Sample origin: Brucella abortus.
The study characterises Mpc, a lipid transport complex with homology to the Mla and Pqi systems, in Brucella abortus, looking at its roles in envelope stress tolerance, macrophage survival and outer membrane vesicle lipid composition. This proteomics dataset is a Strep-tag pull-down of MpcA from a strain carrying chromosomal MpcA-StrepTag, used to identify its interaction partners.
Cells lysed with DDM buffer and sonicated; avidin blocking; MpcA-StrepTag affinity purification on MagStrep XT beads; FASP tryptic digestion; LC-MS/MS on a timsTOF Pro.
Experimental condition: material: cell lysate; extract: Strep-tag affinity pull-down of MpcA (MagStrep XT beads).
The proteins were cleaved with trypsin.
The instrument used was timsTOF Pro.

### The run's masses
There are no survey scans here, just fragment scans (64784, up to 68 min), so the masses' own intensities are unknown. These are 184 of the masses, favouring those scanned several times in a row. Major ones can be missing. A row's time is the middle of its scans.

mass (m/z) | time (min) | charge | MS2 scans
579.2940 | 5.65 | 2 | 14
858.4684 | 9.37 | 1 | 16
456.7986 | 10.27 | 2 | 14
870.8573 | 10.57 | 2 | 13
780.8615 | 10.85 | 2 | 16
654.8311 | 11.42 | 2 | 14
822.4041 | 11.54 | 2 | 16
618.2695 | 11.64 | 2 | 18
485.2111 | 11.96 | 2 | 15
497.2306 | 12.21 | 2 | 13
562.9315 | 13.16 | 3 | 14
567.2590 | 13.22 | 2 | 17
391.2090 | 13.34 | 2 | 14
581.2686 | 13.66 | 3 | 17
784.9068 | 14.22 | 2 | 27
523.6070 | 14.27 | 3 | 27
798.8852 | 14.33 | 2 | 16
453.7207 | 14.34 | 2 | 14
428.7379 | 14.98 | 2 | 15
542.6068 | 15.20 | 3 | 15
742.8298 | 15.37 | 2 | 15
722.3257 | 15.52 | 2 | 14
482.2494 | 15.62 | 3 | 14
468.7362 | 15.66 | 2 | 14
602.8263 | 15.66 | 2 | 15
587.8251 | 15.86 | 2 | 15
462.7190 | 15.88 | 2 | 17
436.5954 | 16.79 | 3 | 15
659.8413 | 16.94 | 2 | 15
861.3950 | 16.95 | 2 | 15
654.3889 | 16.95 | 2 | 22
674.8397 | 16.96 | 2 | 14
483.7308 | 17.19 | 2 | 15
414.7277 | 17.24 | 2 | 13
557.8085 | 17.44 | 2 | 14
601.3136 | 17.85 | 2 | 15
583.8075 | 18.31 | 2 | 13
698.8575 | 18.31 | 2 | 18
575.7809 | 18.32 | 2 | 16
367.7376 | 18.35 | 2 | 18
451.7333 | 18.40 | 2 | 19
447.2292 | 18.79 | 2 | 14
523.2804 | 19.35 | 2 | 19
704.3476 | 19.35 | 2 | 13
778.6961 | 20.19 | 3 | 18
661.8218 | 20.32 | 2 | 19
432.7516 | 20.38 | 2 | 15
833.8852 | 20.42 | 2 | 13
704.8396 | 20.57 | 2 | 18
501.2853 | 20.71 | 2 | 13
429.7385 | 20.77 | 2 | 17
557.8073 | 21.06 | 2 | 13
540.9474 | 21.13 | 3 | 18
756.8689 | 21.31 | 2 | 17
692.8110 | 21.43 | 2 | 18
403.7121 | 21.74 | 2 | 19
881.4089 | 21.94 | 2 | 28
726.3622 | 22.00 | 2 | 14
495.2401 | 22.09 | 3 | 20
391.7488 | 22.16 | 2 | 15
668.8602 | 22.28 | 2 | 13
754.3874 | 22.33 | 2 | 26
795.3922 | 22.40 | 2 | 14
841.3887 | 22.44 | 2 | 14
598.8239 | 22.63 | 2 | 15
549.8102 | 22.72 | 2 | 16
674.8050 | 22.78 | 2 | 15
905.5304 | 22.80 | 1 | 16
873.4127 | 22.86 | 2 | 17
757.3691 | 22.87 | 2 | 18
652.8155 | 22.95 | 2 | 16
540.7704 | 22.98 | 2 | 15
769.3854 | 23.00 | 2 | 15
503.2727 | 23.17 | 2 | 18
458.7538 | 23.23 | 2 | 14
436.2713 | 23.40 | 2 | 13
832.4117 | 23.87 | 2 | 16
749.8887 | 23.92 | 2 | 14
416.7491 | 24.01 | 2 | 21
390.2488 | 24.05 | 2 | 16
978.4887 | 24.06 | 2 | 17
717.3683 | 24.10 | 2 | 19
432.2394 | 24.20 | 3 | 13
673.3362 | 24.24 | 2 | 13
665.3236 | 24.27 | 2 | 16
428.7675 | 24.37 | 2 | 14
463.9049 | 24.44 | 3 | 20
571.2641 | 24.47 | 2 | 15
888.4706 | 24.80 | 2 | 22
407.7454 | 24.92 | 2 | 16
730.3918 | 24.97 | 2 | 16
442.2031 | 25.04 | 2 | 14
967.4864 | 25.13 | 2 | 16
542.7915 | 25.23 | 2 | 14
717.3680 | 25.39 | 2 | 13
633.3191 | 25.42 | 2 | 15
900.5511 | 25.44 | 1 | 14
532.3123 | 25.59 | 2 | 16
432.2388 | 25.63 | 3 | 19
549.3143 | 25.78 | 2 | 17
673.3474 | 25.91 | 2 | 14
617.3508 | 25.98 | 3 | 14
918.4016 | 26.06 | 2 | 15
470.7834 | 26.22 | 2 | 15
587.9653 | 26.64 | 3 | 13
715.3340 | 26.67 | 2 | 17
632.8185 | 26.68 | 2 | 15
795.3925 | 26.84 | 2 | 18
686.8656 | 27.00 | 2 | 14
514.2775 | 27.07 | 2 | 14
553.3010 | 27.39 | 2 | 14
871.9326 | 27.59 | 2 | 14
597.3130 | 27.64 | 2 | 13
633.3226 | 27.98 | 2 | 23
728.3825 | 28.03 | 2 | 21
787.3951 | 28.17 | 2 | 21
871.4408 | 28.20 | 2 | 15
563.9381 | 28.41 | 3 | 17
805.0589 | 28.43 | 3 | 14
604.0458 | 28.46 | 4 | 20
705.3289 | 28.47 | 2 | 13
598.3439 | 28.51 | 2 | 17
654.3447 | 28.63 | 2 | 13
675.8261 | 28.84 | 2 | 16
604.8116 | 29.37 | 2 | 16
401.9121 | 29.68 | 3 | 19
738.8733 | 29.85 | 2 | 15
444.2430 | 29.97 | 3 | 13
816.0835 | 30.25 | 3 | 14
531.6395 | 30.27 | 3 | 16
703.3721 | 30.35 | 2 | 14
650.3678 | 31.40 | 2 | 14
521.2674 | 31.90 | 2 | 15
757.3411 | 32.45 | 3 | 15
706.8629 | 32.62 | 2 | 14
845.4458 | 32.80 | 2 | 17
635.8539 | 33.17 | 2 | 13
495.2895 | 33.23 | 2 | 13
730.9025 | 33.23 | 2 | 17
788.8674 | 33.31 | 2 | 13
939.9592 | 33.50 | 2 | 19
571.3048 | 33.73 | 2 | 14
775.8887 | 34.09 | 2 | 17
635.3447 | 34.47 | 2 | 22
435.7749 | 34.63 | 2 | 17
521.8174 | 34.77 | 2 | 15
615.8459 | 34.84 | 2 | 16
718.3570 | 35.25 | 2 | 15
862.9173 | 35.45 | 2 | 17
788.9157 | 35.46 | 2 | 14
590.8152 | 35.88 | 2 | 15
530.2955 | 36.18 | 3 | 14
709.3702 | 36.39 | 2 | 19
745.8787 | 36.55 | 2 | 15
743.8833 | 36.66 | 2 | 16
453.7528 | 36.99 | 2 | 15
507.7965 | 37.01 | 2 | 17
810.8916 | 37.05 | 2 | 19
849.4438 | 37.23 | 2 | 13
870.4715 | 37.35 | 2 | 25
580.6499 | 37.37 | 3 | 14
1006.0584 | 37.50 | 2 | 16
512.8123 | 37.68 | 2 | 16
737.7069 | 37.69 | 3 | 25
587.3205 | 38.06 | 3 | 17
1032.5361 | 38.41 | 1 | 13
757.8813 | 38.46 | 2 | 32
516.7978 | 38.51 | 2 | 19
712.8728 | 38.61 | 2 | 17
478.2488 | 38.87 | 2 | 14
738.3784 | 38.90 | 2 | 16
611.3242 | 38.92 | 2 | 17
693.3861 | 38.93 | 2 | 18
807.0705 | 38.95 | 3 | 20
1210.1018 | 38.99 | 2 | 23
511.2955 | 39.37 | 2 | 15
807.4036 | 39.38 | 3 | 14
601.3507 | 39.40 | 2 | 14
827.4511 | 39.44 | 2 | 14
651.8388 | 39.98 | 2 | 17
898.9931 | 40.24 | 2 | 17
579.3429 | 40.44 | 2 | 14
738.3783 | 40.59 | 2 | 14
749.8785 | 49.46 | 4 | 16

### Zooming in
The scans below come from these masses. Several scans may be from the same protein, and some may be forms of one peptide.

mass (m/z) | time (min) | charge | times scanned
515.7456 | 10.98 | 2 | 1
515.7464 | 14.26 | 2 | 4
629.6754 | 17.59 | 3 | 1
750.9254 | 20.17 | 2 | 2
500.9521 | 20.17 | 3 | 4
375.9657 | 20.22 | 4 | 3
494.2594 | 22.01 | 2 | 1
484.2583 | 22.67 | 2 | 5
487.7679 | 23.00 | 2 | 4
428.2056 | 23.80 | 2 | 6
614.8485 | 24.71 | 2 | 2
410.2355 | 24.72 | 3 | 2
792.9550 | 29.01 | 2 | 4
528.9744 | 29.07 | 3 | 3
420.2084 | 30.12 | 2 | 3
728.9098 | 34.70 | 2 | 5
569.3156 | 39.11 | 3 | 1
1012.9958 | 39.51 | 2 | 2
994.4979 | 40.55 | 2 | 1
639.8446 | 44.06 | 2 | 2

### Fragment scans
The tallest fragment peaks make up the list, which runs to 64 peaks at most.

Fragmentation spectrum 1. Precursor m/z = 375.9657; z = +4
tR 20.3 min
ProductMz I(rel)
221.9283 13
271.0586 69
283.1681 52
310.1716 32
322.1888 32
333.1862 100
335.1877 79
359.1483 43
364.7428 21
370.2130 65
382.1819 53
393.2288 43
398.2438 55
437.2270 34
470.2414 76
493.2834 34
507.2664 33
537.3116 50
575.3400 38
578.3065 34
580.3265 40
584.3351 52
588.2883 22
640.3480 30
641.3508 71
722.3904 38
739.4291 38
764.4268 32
Candidates:
1. ALHAQGAIVGLHGTR	0.99
Annotation:
283.17: y5-H2O++
322.19: b3
333.19: y3
370.21: y7++
393.23: b4
470.24: y4
578.31: b6
640.35: y6
722.39: y7-NH3
739.43: y7

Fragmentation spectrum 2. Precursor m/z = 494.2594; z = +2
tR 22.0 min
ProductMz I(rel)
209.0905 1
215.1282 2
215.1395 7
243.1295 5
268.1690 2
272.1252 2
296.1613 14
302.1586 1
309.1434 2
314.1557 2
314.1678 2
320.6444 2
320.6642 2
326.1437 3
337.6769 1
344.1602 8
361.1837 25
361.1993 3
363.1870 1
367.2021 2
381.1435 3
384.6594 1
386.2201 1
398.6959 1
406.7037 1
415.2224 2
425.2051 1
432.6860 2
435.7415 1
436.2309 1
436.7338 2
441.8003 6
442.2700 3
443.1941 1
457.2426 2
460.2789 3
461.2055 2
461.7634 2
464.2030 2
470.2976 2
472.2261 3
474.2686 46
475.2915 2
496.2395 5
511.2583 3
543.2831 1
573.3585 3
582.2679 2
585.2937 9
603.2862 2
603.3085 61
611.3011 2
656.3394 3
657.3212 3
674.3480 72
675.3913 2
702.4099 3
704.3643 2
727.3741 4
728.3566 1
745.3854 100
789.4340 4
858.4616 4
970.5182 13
Candidates:
1. ELAAELGER	0.99
Annotation:
215.14: a2
272.13: internal AAE
296.16: b3-H2O
302.16: y5++
314.17: b3
337.68: y6++
344.16: y3-NH3
361.18: y3
367.20: b4-H2O
457.24: y4-NH3
474.27: y4
496.24: b5-H2O
585.29: y5-H2O
603.31: y5
656.34: y6-H2O
657.32: y6-NH3
674.35: y6
727.37: y7-H2O
728.36: y7-NH3
745.39: y7
858.46: y8

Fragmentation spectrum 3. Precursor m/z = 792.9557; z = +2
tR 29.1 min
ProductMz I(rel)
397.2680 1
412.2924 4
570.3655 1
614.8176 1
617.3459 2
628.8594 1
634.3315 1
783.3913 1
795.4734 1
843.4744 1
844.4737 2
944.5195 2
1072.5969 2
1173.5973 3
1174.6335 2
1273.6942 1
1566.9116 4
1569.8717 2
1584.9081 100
Candidates:
1. KALVTGATGGLGEAIAR	0.90
Annotation:
412.29: b4
570.37: b6
843.47: y9
944.52: y10
1584.91: p

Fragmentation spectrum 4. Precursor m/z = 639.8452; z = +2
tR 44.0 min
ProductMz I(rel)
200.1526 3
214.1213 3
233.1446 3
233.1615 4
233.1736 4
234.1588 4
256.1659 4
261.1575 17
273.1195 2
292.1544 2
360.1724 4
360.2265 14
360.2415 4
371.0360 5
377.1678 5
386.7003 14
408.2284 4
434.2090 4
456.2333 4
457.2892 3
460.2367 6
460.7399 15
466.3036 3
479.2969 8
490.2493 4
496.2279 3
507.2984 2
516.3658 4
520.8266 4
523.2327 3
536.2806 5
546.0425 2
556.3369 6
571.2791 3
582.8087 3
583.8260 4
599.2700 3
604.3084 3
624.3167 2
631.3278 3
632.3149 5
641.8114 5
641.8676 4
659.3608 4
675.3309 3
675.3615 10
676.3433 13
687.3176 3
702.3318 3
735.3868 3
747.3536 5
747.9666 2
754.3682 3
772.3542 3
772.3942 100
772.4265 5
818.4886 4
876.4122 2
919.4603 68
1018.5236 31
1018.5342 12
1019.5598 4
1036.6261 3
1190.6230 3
Candidates:
1. IFVFPANLSDR	0.99
Annotation:
233.16: a2
261.16: b2
273.12: y2-NH3
360.23: b3
386.70: y7++
460.24: y8++
507.30: b4
604.31: y5
631.33: p-NH3++
675.33: y6
772.39: y7
919.46: y8
1018.53: y9

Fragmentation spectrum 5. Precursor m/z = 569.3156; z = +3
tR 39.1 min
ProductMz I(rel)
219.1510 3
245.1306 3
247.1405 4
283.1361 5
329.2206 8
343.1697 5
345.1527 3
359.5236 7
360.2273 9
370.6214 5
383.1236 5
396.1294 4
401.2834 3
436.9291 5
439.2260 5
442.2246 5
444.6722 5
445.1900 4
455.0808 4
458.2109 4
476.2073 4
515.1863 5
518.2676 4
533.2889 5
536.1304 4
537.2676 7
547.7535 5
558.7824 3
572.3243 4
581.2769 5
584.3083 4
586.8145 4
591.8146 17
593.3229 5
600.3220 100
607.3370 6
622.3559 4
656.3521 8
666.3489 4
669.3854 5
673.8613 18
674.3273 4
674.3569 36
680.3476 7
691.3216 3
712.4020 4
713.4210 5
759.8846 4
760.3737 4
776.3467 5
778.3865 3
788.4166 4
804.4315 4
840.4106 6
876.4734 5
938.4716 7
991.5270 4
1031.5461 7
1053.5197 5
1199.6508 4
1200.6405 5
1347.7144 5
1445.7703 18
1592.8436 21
Relative to scan 4, this peptide measures about 427.25 Da heavier. Recurring here: scan 4's b3. Moved by the same mass, divided by the ion's charge: that scan's y5 to 1031.55 (y9 here), y7 to 1199.65 (y11 here), y7++ to 600.32 (y11++ here), y8++ to 673.86 (y12++ here), y9 to 1445.77 (y13 here).
Candidates:
1. IFVFPANLSDREAVK	0.90
Annotation:
245.13: internal FP
360.23: b3
591.81: y11-NH3++
600.32: y11++
673.86: y12++
788.42: y14-NH3++
804.43: y7
1031.55: y9
1199.65: y11
1445.77: y13
1592.84: y14

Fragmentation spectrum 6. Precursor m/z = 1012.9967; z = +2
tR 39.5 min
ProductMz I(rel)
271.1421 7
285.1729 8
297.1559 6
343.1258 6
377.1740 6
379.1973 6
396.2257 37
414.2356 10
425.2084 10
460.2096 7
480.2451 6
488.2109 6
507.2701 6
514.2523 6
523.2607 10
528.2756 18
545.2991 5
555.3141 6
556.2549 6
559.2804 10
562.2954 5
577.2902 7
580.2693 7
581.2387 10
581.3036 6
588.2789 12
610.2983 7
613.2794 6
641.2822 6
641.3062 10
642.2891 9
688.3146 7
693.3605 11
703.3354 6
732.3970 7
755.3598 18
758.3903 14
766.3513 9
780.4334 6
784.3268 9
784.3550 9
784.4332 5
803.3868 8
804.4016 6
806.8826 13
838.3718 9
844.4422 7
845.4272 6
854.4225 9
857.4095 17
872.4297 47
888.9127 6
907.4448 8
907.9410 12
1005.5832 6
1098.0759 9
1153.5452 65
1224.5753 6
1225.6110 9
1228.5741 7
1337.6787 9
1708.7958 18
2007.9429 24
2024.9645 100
Candidates:
1. NVTVNC[+57.0215]IAPGFIESAM[+15.9949]TGK	0.90
Annotation:
297.16: b3-H2O
396.23: b4-H2O
414.24: b4
523.26: y5
528.28: b5
577.29: y11++
610.30: y6
688.31: b6
784.36: b7-NH3
854.42: b8-H2O
872.43: b8
1153.55: y11
1224.58: y12
1337.68: y13

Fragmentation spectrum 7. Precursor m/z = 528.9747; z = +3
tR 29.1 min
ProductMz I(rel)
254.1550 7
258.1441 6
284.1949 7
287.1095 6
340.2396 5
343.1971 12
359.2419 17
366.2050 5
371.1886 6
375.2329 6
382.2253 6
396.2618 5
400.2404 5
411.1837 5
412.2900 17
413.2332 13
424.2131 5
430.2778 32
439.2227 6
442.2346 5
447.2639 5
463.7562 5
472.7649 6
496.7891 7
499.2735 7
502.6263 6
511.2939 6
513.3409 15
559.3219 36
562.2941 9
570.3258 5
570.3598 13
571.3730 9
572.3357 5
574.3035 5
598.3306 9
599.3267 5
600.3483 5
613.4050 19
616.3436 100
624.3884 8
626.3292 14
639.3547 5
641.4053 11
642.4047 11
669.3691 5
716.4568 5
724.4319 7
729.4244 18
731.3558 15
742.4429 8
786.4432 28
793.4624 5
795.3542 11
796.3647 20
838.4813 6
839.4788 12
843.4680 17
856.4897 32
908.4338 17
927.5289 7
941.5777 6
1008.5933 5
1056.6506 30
Same neutral mass as scan 3, in a different charge state and at about the same time. Shared peaks include that scan's b4, b6 and y9.
Candidates:
1. KALVTGATGGLGEAIAR	0.99
Annotation:
258.14: internal VTG
284.19: internal ALV
359.24: y3
400.24: b9++
412.29: b4
413.23: y9-H2O++
430.28: y4
463.76: y10-H2O++
472.76: y10++
499.27: y11-H2O++
513.34: b5
559.32: y5
570.36: b6
598.33: y6-H2O
599.33: y6-NH3
613.41: a7
616.34: y6
641.41: b7
724.43: b8-H2O
729.42: y7
742.44: b8
786.44: y8
838.48: b10-H2O
839.48: b10-NH3
843.47: y9
856.49: b10
1008.59: b12-H2O

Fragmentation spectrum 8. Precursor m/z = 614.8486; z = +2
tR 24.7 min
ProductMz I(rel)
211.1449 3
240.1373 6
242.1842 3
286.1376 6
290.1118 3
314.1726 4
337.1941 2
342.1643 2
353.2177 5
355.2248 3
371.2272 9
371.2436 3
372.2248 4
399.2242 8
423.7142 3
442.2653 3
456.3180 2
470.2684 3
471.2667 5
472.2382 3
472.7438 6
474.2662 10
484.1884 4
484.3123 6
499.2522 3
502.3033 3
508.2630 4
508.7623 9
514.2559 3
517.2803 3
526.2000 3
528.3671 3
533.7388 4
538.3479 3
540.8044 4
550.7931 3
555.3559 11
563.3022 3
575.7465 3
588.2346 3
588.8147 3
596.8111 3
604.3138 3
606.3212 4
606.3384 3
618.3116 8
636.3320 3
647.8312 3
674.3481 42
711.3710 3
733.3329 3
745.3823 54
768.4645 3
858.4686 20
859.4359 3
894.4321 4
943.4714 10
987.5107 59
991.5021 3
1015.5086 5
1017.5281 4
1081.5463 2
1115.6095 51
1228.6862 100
Against scan 2, the neutral mass is about 241.18 Da heavier. Recurring here: scan 2's y4, y6, y7 and y8. Shifted by that mass: scan 2's b3 to 555.36 (b5 here).
Candidates:
1. LKELAAELGER	0.99
Annotation:
242.18: b2
314.17: internal ELA
353.22: b3-H2O
371.23: b3
442.27: internal KELA
456.32: a4
474.27: y4
484.31: b4
555.36: b5
606.34: p-NH3++
674.35: y6
745.38: y7
858.47: y8
987.51: y9
1115.61: y10
1228.69: p

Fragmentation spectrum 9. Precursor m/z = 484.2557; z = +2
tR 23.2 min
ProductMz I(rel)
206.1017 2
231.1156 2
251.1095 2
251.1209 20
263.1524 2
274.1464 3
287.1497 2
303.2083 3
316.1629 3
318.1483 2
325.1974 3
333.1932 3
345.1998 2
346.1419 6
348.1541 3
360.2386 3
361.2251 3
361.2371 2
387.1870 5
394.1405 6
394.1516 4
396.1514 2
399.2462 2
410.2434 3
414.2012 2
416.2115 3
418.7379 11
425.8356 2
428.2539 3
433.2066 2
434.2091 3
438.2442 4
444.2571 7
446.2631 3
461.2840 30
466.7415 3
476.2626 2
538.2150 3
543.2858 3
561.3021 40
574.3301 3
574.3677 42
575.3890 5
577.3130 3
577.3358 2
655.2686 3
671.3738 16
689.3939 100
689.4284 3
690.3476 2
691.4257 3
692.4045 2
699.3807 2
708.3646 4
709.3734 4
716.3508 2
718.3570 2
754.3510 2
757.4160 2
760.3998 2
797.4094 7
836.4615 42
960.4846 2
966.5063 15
Candidates:
1. MFDLTGRK	0.99
Annotation:
251.12: a2
303.21: y2
345.20: y6++
360.24: y3
387.19: internal DLTG
394.14: b3
418.74: y7++
444.26: y4-NH3
461.28: y4
574.37: y5
671.37: y6-H2O
689.39: y6
836.46: y7

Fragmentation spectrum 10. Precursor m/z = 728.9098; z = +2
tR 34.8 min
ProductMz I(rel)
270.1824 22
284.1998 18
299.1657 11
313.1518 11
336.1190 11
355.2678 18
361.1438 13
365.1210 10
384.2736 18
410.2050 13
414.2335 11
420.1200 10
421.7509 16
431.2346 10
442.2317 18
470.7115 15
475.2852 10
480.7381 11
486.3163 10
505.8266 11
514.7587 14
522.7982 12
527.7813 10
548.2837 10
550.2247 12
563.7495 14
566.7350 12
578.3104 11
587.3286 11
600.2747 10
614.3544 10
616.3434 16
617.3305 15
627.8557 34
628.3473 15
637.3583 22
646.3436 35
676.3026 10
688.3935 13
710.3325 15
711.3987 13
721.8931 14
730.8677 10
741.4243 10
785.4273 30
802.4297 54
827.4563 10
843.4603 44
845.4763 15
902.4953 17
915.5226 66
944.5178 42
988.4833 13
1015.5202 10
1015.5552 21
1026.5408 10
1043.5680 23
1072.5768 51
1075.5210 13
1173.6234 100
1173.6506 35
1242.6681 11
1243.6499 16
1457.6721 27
Against scan 7, the neutral mass is about 128.10 Da lighter. Shared peaks include scan 7's y6. Moved by the same mass: that scan's b4 to 284.20 (b3 here), b8 to 614.35 (b7 here).
Candidates:
1. ALVTGATGGLGEAIAR	0.90
Annotation:
284.20: b3
527.78: y12-H2O++
578.31: y13-H2O++
614.35: b7
616.34: y6
944.52: y10
1015.56: y11
1072.58: y12
1173.62: y13

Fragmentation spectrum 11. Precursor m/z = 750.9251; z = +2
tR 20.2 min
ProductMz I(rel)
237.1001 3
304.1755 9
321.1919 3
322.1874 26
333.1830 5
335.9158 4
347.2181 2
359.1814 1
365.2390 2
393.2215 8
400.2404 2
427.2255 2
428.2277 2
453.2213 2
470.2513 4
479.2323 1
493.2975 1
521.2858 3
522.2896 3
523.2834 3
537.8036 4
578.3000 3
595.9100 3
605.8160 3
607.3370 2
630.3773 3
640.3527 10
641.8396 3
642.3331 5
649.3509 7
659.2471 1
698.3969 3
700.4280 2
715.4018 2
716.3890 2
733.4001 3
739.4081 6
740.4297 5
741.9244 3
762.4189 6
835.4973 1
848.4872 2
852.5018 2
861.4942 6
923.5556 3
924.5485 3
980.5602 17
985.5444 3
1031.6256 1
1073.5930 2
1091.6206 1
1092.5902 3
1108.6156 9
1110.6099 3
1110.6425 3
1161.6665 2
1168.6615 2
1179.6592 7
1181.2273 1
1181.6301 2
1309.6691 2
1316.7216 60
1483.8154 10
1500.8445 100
The same neutral mass as scan 1, in a different charge state and at about the same time. The peaks in common include scan 1's b3, b4, b6, y3, y4 and y6.
Candidates:
1. ALHAQGAIVGLHGTR	0.99
Annotation:
304.18: b3-H2O
322.19: b3
333.18: y3
393.22: b4
453.22: y4-NH3
470.25: y4
521.29: b5
578.30: b6
640.35: y6
649.35: b7
715.40: y14++
739.41: y7
741.92: p-H2O++
762.42: b8
852.50: y8
861.49: b9
923.56: y9
980.56: y10
1108.62: y11
1161.67: y12-H2O
1168.66: b12
1179.66: y12
1316.72: y13
1500.84: p

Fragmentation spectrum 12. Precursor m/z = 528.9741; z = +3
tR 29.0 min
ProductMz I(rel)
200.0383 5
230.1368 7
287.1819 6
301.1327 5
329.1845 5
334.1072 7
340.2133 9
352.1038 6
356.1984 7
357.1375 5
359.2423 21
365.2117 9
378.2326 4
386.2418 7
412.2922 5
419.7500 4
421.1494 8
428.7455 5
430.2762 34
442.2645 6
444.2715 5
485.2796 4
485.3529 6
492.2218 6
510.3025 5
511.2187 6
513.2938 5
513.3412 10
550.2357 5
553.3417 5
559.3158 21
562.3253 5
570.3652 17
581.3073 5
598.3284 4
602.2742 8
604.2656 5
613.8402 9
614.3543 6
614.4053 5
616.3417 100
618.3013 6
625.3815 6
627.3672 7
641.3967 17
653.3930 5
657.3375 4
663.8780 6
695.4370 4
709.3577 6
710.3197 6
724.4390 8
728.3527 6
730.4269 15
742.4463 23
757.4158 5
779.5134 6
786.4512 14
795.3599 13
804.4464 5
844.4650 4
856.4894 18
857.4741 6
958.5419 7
Same precursor as scan 7 and at about the same time. Recurring here: that scan's b7, b8, b10, y3, y4, y5, y6 and y8.
Candidates:
1. KALVTGATGGLGEAIAR	0.99
Annotation:
329.18: internal VTGA
359.24: y3
365.21: y7++
412.29: b4
419.75: b10-H2O++
428.75: b10++
430.28: y4
513.34: b5
553.34: b6-NH3
559.32: y5
570.37: b6
598.33: y6-H2O
613.84: b14++
616.34: y6
641.40: b7
724.44: b8-H2O
742.45: b8
786.45: y8
856.49: b10

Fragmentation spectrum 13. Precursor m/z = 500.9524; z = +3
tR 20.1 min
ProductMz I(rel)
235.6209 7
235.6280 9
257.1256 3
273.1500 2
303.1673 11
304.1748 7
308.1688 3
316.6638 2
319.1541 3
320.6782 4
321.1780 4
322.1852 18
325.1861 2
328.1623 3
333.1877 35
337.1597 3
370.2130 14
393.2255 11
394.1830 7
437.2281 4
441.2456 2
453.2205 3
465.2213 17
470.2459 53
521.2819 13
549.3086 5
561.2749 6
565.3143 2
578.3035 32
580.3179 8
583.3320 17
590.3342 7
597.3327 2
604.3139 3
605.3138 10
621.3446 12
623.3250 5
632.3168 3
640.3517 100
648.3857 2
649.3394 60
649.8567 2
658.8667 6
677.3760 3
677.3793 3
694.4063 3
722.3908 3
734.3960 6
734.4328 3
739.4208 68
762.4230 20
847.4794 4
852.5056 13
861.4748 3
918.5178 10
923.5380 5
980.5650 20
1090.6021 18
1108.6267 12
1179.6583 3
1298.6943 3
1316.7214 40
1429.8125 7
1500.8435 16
The same neutral mass as scan 11, in a different charge state and at about the same time. Recurring here: scan 11's y6, y7, y8, y9, y10, y11, y12 and y13.
Candidates:
1. ALHAQGAIVGLHGTR	0.99
Annotation:
235.63: y4++
257.13: internal AQG
304.17: b3-H2O
308.17: internal GLH
316.66: b7-NH3++
320.68: y6++
322.19: b3
328.16: internal AQGA
333.19: y3
337.16: internal HAQ
370.21: y7++
393.23: b4
394.18: internal HAQG
453.22: y4-NH3
470.25: y4
521.28: b5
561.27: b6-NH3
565.31: y5-H2O
578.30: b6
583.33: y5
590.33: y12++
621.34: a7
623.33: y6-NH3
632.32: b7-NH3
640.35: y6
649.34: b7
649.86: y13-H2O++
658.87: y13++
722.39: y7-NH3
734.43: a8
739.42: y7
762.42: b8
852.51: y8
918.52: b10
923.54: y9
980.57: y10
1090.60: y11-H2O
1108.63: y11
1179.66: y12
1298.69: y13-H2O
1316.72: y13
1429.81: y14
1500.84: p

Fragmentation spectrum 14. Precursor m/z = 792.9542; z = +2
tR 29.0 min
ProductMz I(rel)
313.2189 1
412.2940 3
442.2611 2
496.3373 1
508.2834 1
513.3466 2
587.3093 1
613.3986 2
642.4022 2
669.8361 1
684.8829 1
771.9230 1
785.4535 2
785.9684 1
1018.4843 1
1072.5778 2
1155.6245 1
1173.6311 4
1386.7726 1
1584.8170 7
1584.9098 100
Compared with scan 10, this peptide measures about 128.09 Da heavier. The peaks in common include scan 10's y12 and y13. Moved by the same mass: that scan's b3 to 412.29 (b4 here).
Candidates:
1. KALVTGATGGLGEAIAR	0.90
Annotation:
313.22: b3
412.29: b4
508.28: y11++
513.35: b5
587.31: y13++
684.88: y15-NH3++
1072.58: y12
1155.62: b13
1173.63: y13
1584.91: p

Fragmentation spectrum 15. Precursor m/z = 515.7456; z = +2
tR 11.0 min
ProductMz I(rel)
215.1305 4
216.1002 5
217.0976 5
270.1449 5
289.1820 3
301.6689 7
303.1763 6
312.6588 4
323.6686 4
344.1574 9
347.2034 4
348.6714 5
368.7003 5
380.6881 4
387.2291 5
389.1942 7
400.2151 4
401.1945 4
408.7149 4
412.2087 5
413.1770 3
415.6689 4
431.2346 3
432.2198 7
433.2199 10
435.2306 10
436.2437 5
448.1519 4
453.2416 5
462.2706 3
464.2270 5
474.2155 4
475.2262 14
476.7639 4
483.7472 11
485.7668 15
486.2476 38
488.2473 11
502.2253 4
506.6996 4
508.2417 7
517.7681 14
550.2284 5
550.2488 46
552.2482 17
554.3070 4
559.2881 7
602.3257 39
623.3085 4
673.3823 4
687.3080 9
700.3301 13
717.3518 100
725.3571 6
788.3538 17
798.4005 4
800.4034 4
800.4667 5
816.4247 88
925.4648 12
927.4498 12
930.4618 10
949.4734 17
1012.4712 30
Candidates:
1. ELTHPM[+15.9949]MR	0.50
2. ELTHPMM[+15.9949]R	0.40
Annotation (first sequence):
344.16: y5++
389.19: y3-CH4SO
483.75: p-CH4SO++
486.25: y4-CH4SO
550.25: y4
623.31: y5-CH4SO
687.31: y5
788.35: y6

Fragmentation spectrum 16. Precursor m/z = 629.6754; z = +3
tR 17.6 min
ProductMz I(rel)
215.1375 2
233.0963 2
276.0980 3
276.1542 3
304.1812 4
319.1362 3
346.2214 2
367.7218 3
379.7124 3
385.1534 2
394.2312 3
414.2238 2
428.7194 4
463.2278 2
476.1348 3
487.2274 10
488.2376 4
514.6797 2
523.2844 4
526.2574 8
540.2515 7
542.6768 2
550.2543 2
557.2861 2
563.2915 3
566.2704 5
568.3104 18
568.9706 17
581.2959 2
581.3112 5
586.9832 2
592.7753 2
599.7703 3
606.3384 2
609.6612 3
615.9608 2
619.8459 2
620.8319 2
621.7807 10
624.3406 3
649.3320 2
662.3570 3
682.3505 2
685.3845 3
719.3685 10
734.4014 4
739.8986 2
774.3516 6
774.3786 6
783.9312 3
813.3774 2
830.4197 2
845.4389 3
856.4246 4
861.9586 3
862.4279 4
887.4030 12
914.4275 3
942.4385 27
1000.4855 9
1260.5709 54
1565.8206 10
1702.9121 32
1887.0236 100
Relative to scan 11, this peptide measures about 386.17 Da heavier. Moved by the same mass: that scan's y3 to 719.37 (y6 here), y4 to 856.42 (y7 here), y12 to 1565.82 (y15 here), y13 to 1702.91 (y16 here).
Candidates:
1. ALHAQGAIVGLHGTREEK	0.90
Annotation:
276.15: y2
304.18: b3-H2O
428.72: y7++
619.85: y11++
649.33: b7
662.36: y5
719.37: y6
856.42: y7
861.96: b17-H2O++
1565.82: y15
1702.91: y16
1887.02: p

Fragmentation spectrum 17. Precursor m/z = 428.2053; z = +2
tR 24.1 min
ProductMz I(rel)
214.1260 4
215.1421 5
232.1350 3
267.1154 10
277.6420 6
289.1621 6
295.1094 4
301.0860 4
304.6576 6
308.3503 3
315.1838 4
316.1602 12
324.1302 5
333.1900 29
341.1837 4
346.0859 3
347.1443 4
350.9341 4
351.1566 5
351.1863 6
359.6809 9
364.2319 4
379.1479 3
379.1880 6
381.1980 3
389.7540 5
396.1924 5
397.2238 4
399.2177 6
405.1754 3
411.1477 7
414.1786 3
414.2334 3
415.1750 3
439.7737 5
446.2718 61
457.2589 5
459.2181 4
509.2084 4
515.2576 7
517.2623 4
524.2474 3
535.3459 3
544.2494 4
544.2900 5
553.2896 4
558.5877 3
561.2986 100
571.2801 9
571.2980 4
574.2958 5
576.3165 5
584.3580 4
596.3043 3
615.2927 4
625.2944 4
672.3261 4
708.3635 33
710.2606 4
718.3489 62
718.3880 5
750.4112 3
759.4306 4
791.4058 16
Candidates:
1. M[+15.9949]FDLTGR	0.99
Annotation:
267.12: a2
295.11: b2
315.18: y3-H2O
316.16: y3-NH3
333.19: y3
446.27: y4
561.30: y5
708.36: y6

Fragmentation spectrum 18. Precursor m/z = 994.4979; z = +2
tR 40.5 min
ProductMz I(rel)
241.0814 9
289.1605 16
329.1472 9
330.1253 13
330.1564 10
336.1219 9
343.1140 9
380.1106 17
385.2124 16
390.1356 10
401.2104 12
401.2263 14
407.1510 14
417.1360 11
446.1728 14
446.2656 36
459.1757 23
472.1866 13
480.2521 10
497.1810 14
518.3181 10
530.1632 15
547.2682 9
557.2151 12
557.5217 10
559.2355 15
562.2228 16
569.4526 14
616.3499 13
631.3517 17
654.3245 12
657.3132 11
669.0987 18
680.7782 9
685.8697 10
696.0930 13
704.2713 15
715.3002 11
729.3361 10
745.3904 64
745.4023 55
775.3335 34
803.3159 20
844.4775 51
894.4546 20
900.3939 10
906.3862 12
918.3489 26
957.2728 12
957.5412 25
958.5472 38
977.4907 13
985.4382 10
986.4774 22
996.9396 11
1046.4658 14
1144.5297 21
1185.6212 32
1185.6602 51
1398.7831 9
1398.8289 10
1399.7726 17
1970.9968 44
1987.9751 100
Candidates:
1. AEEEMGGVDILVNNAGITR	0.99
Annotation:
329.15: internal GGVD
330.13: b3
390.14: internal EEM
446.27: y4
459.18: b4
631.35: y6
745.39: y7
775.33: a8
803.32: b8
844.48: y8
894.45: y17++
918.35: b9
957.54: y9
1144.53: b11
1185.66: y11
1398.78: y14
1987.98: p

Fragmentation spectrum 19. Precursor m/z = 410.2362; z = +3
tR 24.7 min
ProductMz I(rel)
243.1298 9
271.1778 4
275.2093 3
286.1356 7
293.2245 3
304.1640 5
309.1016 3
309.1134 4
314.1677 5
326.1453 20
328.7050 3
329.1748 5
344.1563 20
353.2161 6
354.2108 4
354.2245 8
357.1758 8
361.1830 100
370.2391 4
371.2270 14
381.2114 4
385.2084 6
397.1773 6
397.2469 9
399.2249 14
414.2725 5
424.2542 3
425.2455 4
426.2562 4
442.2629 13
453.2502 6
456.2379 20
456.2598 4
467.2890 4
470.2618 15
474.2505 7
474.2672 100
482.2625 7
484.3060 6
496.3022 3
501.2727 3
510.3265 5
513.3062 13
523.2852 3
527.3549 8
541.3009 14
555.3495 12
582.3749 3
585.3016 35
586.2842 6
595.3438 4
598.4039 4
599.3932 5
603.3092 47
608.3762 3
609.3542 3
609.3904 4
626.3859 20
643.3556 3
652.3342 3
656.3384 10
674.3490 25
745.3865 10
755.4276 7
Same neutral mass as scan 8, at another charge and at about the same time. The peaks in common include that scan's b3, b4, b5, y4, y6 and y7.
Candidates:
1. LKELAAELGER	0.99
Annotation:
304.16: y2
344.16: y3-NH3
353.22: b3-H2O
361.18: y3
371.23: b3
385.21: internal ELAA
442.26: internal KELA
456.26: y4-H2O
467.29: b4-NH3
474.27: y4
484.31: b4
527.35: a5
555.35: b5
585.30: y5-H2O
586.28: y5-NH3
603.31: y5
608.38: b6-H2O
609.35: b6-NH3
626.39: b6
656.34: y6-H2O
674.35: y6
745.39: y7
755.43: b7

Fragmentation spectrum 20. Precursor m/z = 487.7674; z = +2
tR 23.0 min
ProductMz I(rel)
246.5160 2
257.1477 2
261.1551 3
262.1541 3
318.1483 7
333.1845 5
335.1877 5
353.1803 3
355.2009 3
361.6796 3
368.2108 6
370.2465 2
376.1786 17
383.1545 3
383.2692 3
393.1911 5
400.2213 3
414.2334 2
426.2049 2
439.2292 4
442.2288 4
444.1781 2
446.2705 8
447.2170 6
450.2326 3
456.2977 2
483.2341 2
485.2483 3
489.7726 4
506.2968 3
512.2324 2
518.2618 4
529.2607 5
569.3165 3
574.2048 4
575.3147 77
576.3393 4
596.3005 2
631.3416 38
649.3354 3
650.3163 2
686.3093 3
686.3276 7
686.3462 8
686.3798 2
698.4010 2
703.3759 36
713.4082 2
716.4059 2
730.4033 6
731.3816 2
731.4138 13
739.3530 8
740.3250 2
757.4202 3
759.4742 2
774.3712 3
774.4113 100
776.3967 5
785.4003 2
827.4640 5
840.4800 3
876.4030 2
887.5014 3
Candidates:
1. SLAQEIASR	0.99
Annotation:
262.15: y2
333.18: y3
400.22: b4
442.23: internal LAQE
446.27: y4
512.23: b5-NH3
529.26: b5
575.31: y5
686.35: y6-NH3
703.38: y6
774.41: y7
887.50: y8

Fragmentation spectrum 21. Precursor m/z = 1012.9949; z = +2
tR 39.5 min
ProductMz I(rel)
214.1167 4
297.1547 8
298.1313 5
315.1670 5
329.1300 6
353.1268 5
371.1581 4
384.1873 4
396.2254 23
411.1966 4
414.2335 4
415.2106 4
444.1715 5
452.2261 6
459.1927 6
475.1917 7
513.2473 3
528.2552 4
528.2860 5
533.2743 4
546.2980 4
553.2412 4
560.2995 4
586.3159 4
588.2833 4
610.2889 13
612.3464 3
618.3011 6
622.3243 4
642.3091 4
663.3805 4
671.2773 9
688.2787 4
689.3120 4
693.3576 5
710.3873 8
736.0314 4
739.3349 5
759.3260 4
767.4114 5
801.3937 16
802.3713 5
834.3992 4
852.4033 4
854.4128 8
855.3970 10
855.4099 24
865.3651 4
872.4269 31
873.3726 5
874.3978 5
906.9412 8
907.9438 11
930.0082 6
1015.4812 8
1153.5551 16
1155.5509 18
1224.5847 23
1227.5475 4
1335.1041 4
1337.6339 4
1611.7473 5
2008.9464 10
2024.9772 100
Same precursor as scan 6 and at about the same time. Shared peaks include scan 6's b4, b5, b8, y6, y11 and y12.
Candidates:
1. NVTVNC[+57.0215]IAPGFIESAM[+15.9949]TGK	0.99
Annotation:
214.12: b2
297.15: b3-H2O
315.17: b3
396.23: b4-H2O
414.23: b4
452.23: y4
528.29: b5
610.29: y6
671.28: b6-NH3
739.33: y7
801.39: b7
834.40: y8-H2O
852.40: y8
854.41: b8-H2O
855.40: b8-NH3
872.43: b8
1153.56: y11
1155.55: b11-H2O
1224.58: y12
1611.75: y15
2024.98: p

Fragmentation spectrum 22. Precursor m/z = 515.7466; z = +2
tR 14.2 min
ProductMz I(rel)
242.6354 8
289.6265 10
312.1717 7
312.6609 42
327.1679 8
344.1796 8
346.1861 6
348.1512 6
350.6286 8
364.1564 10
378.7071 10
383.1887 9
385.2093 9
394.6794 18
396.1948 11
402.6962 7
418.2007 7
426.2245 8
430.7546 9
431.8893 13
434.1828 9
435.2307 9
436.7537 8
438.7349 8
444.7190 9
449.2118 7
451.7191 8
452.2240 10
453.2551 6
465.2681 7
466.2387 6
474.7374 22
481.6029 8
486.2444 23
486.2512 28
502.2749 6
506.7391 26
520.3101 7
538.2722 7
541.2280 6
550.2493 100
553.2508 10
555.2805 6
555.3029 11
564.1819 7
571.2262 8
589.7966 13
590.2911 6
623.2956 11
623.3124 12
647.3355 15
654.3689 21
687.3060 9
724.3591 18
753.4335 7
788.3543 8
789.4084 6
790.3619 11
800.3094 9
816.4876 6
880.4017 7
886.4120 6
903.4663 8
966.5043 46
Candidates:
1. ELTHPMM[+15.9949]R	0.45
2. ELTHPM[+15.9949]MR	0.45
Annotation (first sequence):
344.18: b3
394.68: y6++
486.25: y4-CH4SO
506.74: p-H2O++
550.25: y4
623.31: y5-CH4SO
687.31: y5
724.36: y6-CH4SO
788.35: y6

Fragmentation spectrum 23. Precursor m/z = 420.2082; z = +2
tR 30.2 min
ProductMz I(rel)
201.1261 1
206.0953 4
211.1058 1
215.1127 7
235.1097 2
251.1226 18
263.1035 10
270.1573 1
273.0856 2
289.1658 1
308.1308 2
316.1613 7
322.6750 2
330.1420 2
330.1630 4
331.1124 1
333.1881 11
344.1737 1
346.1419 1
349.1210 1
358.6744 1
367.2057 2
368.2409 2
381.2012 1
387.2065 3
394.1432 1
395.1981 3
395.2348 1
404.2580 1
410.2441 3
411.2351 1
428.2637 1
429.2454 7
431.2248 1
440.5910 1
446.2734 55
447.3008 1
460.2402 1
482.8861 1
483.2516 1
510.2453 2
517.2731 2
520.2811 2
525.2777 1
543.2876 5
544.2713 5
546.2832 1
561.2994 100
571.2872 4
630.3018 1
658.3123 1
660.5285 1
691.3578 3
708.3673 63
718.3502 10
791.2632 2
Against scan 17, the neutral mass is about 15.99 Da lighter. Shared peaks include that scan's y3, y4, y5 and y6.
Candidates:
1. MFDLTGR	0.99
Annotation:
215.11: y2-NH3
235.11: internal FD-CO
251.12: a2
263.10: internal FD
316.16: y3-NH3
333.19: y3
394.14: b3
428.26: y4-H2O
429.25: y4-NH3
446.27: y4
543.29: y5-H2O
544.27: y5-NH3
561.30: y5
708.37: y6

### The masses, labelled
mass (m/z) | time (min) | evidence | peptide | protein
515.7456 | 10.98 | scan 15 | ELTHPM[+15.9949]MR (site uncertain) | fabG
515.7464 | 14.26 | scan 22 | ELTHPMM[+15.9949]R (site uncertain) | fabG
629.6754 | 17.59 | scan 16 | ALHAQGAIVGLHGTREEK | fabG
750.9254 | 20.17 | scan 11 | ALHAQGAIVGLHGTR | fabG
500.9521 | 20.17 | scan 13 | ALHAQGAIVGLHGTR | fabG
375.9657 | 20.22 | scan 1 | ALHAQGAIVGLHGTR | fabG
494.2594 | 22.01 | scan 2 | ELAAELGER | fabG
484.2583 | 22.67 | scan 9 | MFDLTGRK | fabG
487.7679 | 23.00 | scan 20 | SLAQEIASR | fabG
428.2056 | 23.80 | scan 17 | M[+15.9949]FDLTGR | fabG
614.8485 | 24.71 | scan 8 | LKELAAELGER | fabG
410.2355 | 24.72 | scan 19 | LKELAAELGER | fabG
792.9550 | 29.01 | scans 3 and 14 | KALVTGATGGLGEAIAR | fabG
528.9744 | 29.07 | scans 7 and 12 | KALVTGATGGLGEAIAR | fabG
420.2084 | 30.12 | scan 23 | MFDLTGR | fabG
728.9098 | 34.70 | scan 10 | ALVTGATGGLGEAIAR | fabG
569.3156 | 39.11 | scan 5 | IFVFPANLSDREAVK | fabG
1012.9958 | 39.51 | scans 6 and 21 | NVTVNC[+57.0215]IAPGFIESAM[+15.9949]TGK | fabG
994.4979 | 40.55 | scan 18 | AEEEMGGVDILVNNAGITR | fabG
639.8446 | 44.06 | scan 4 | IFVFPANLSDR | fabG

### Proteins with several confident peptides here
- Scans 1, 2, 3, 4, 5, 6, 7, 8, 9, 10, 11, 12, 13, 14, 15, 16, 17, 18, 19, 20, 21, 22 and 23: 14 peptides of 3-oxoacyl-[acyl-carrier-protein] reductase (fabG, Q57EQ9). These scans cover residues 1-68, 74-92, 121-128 and 165-192 of its 245 residues.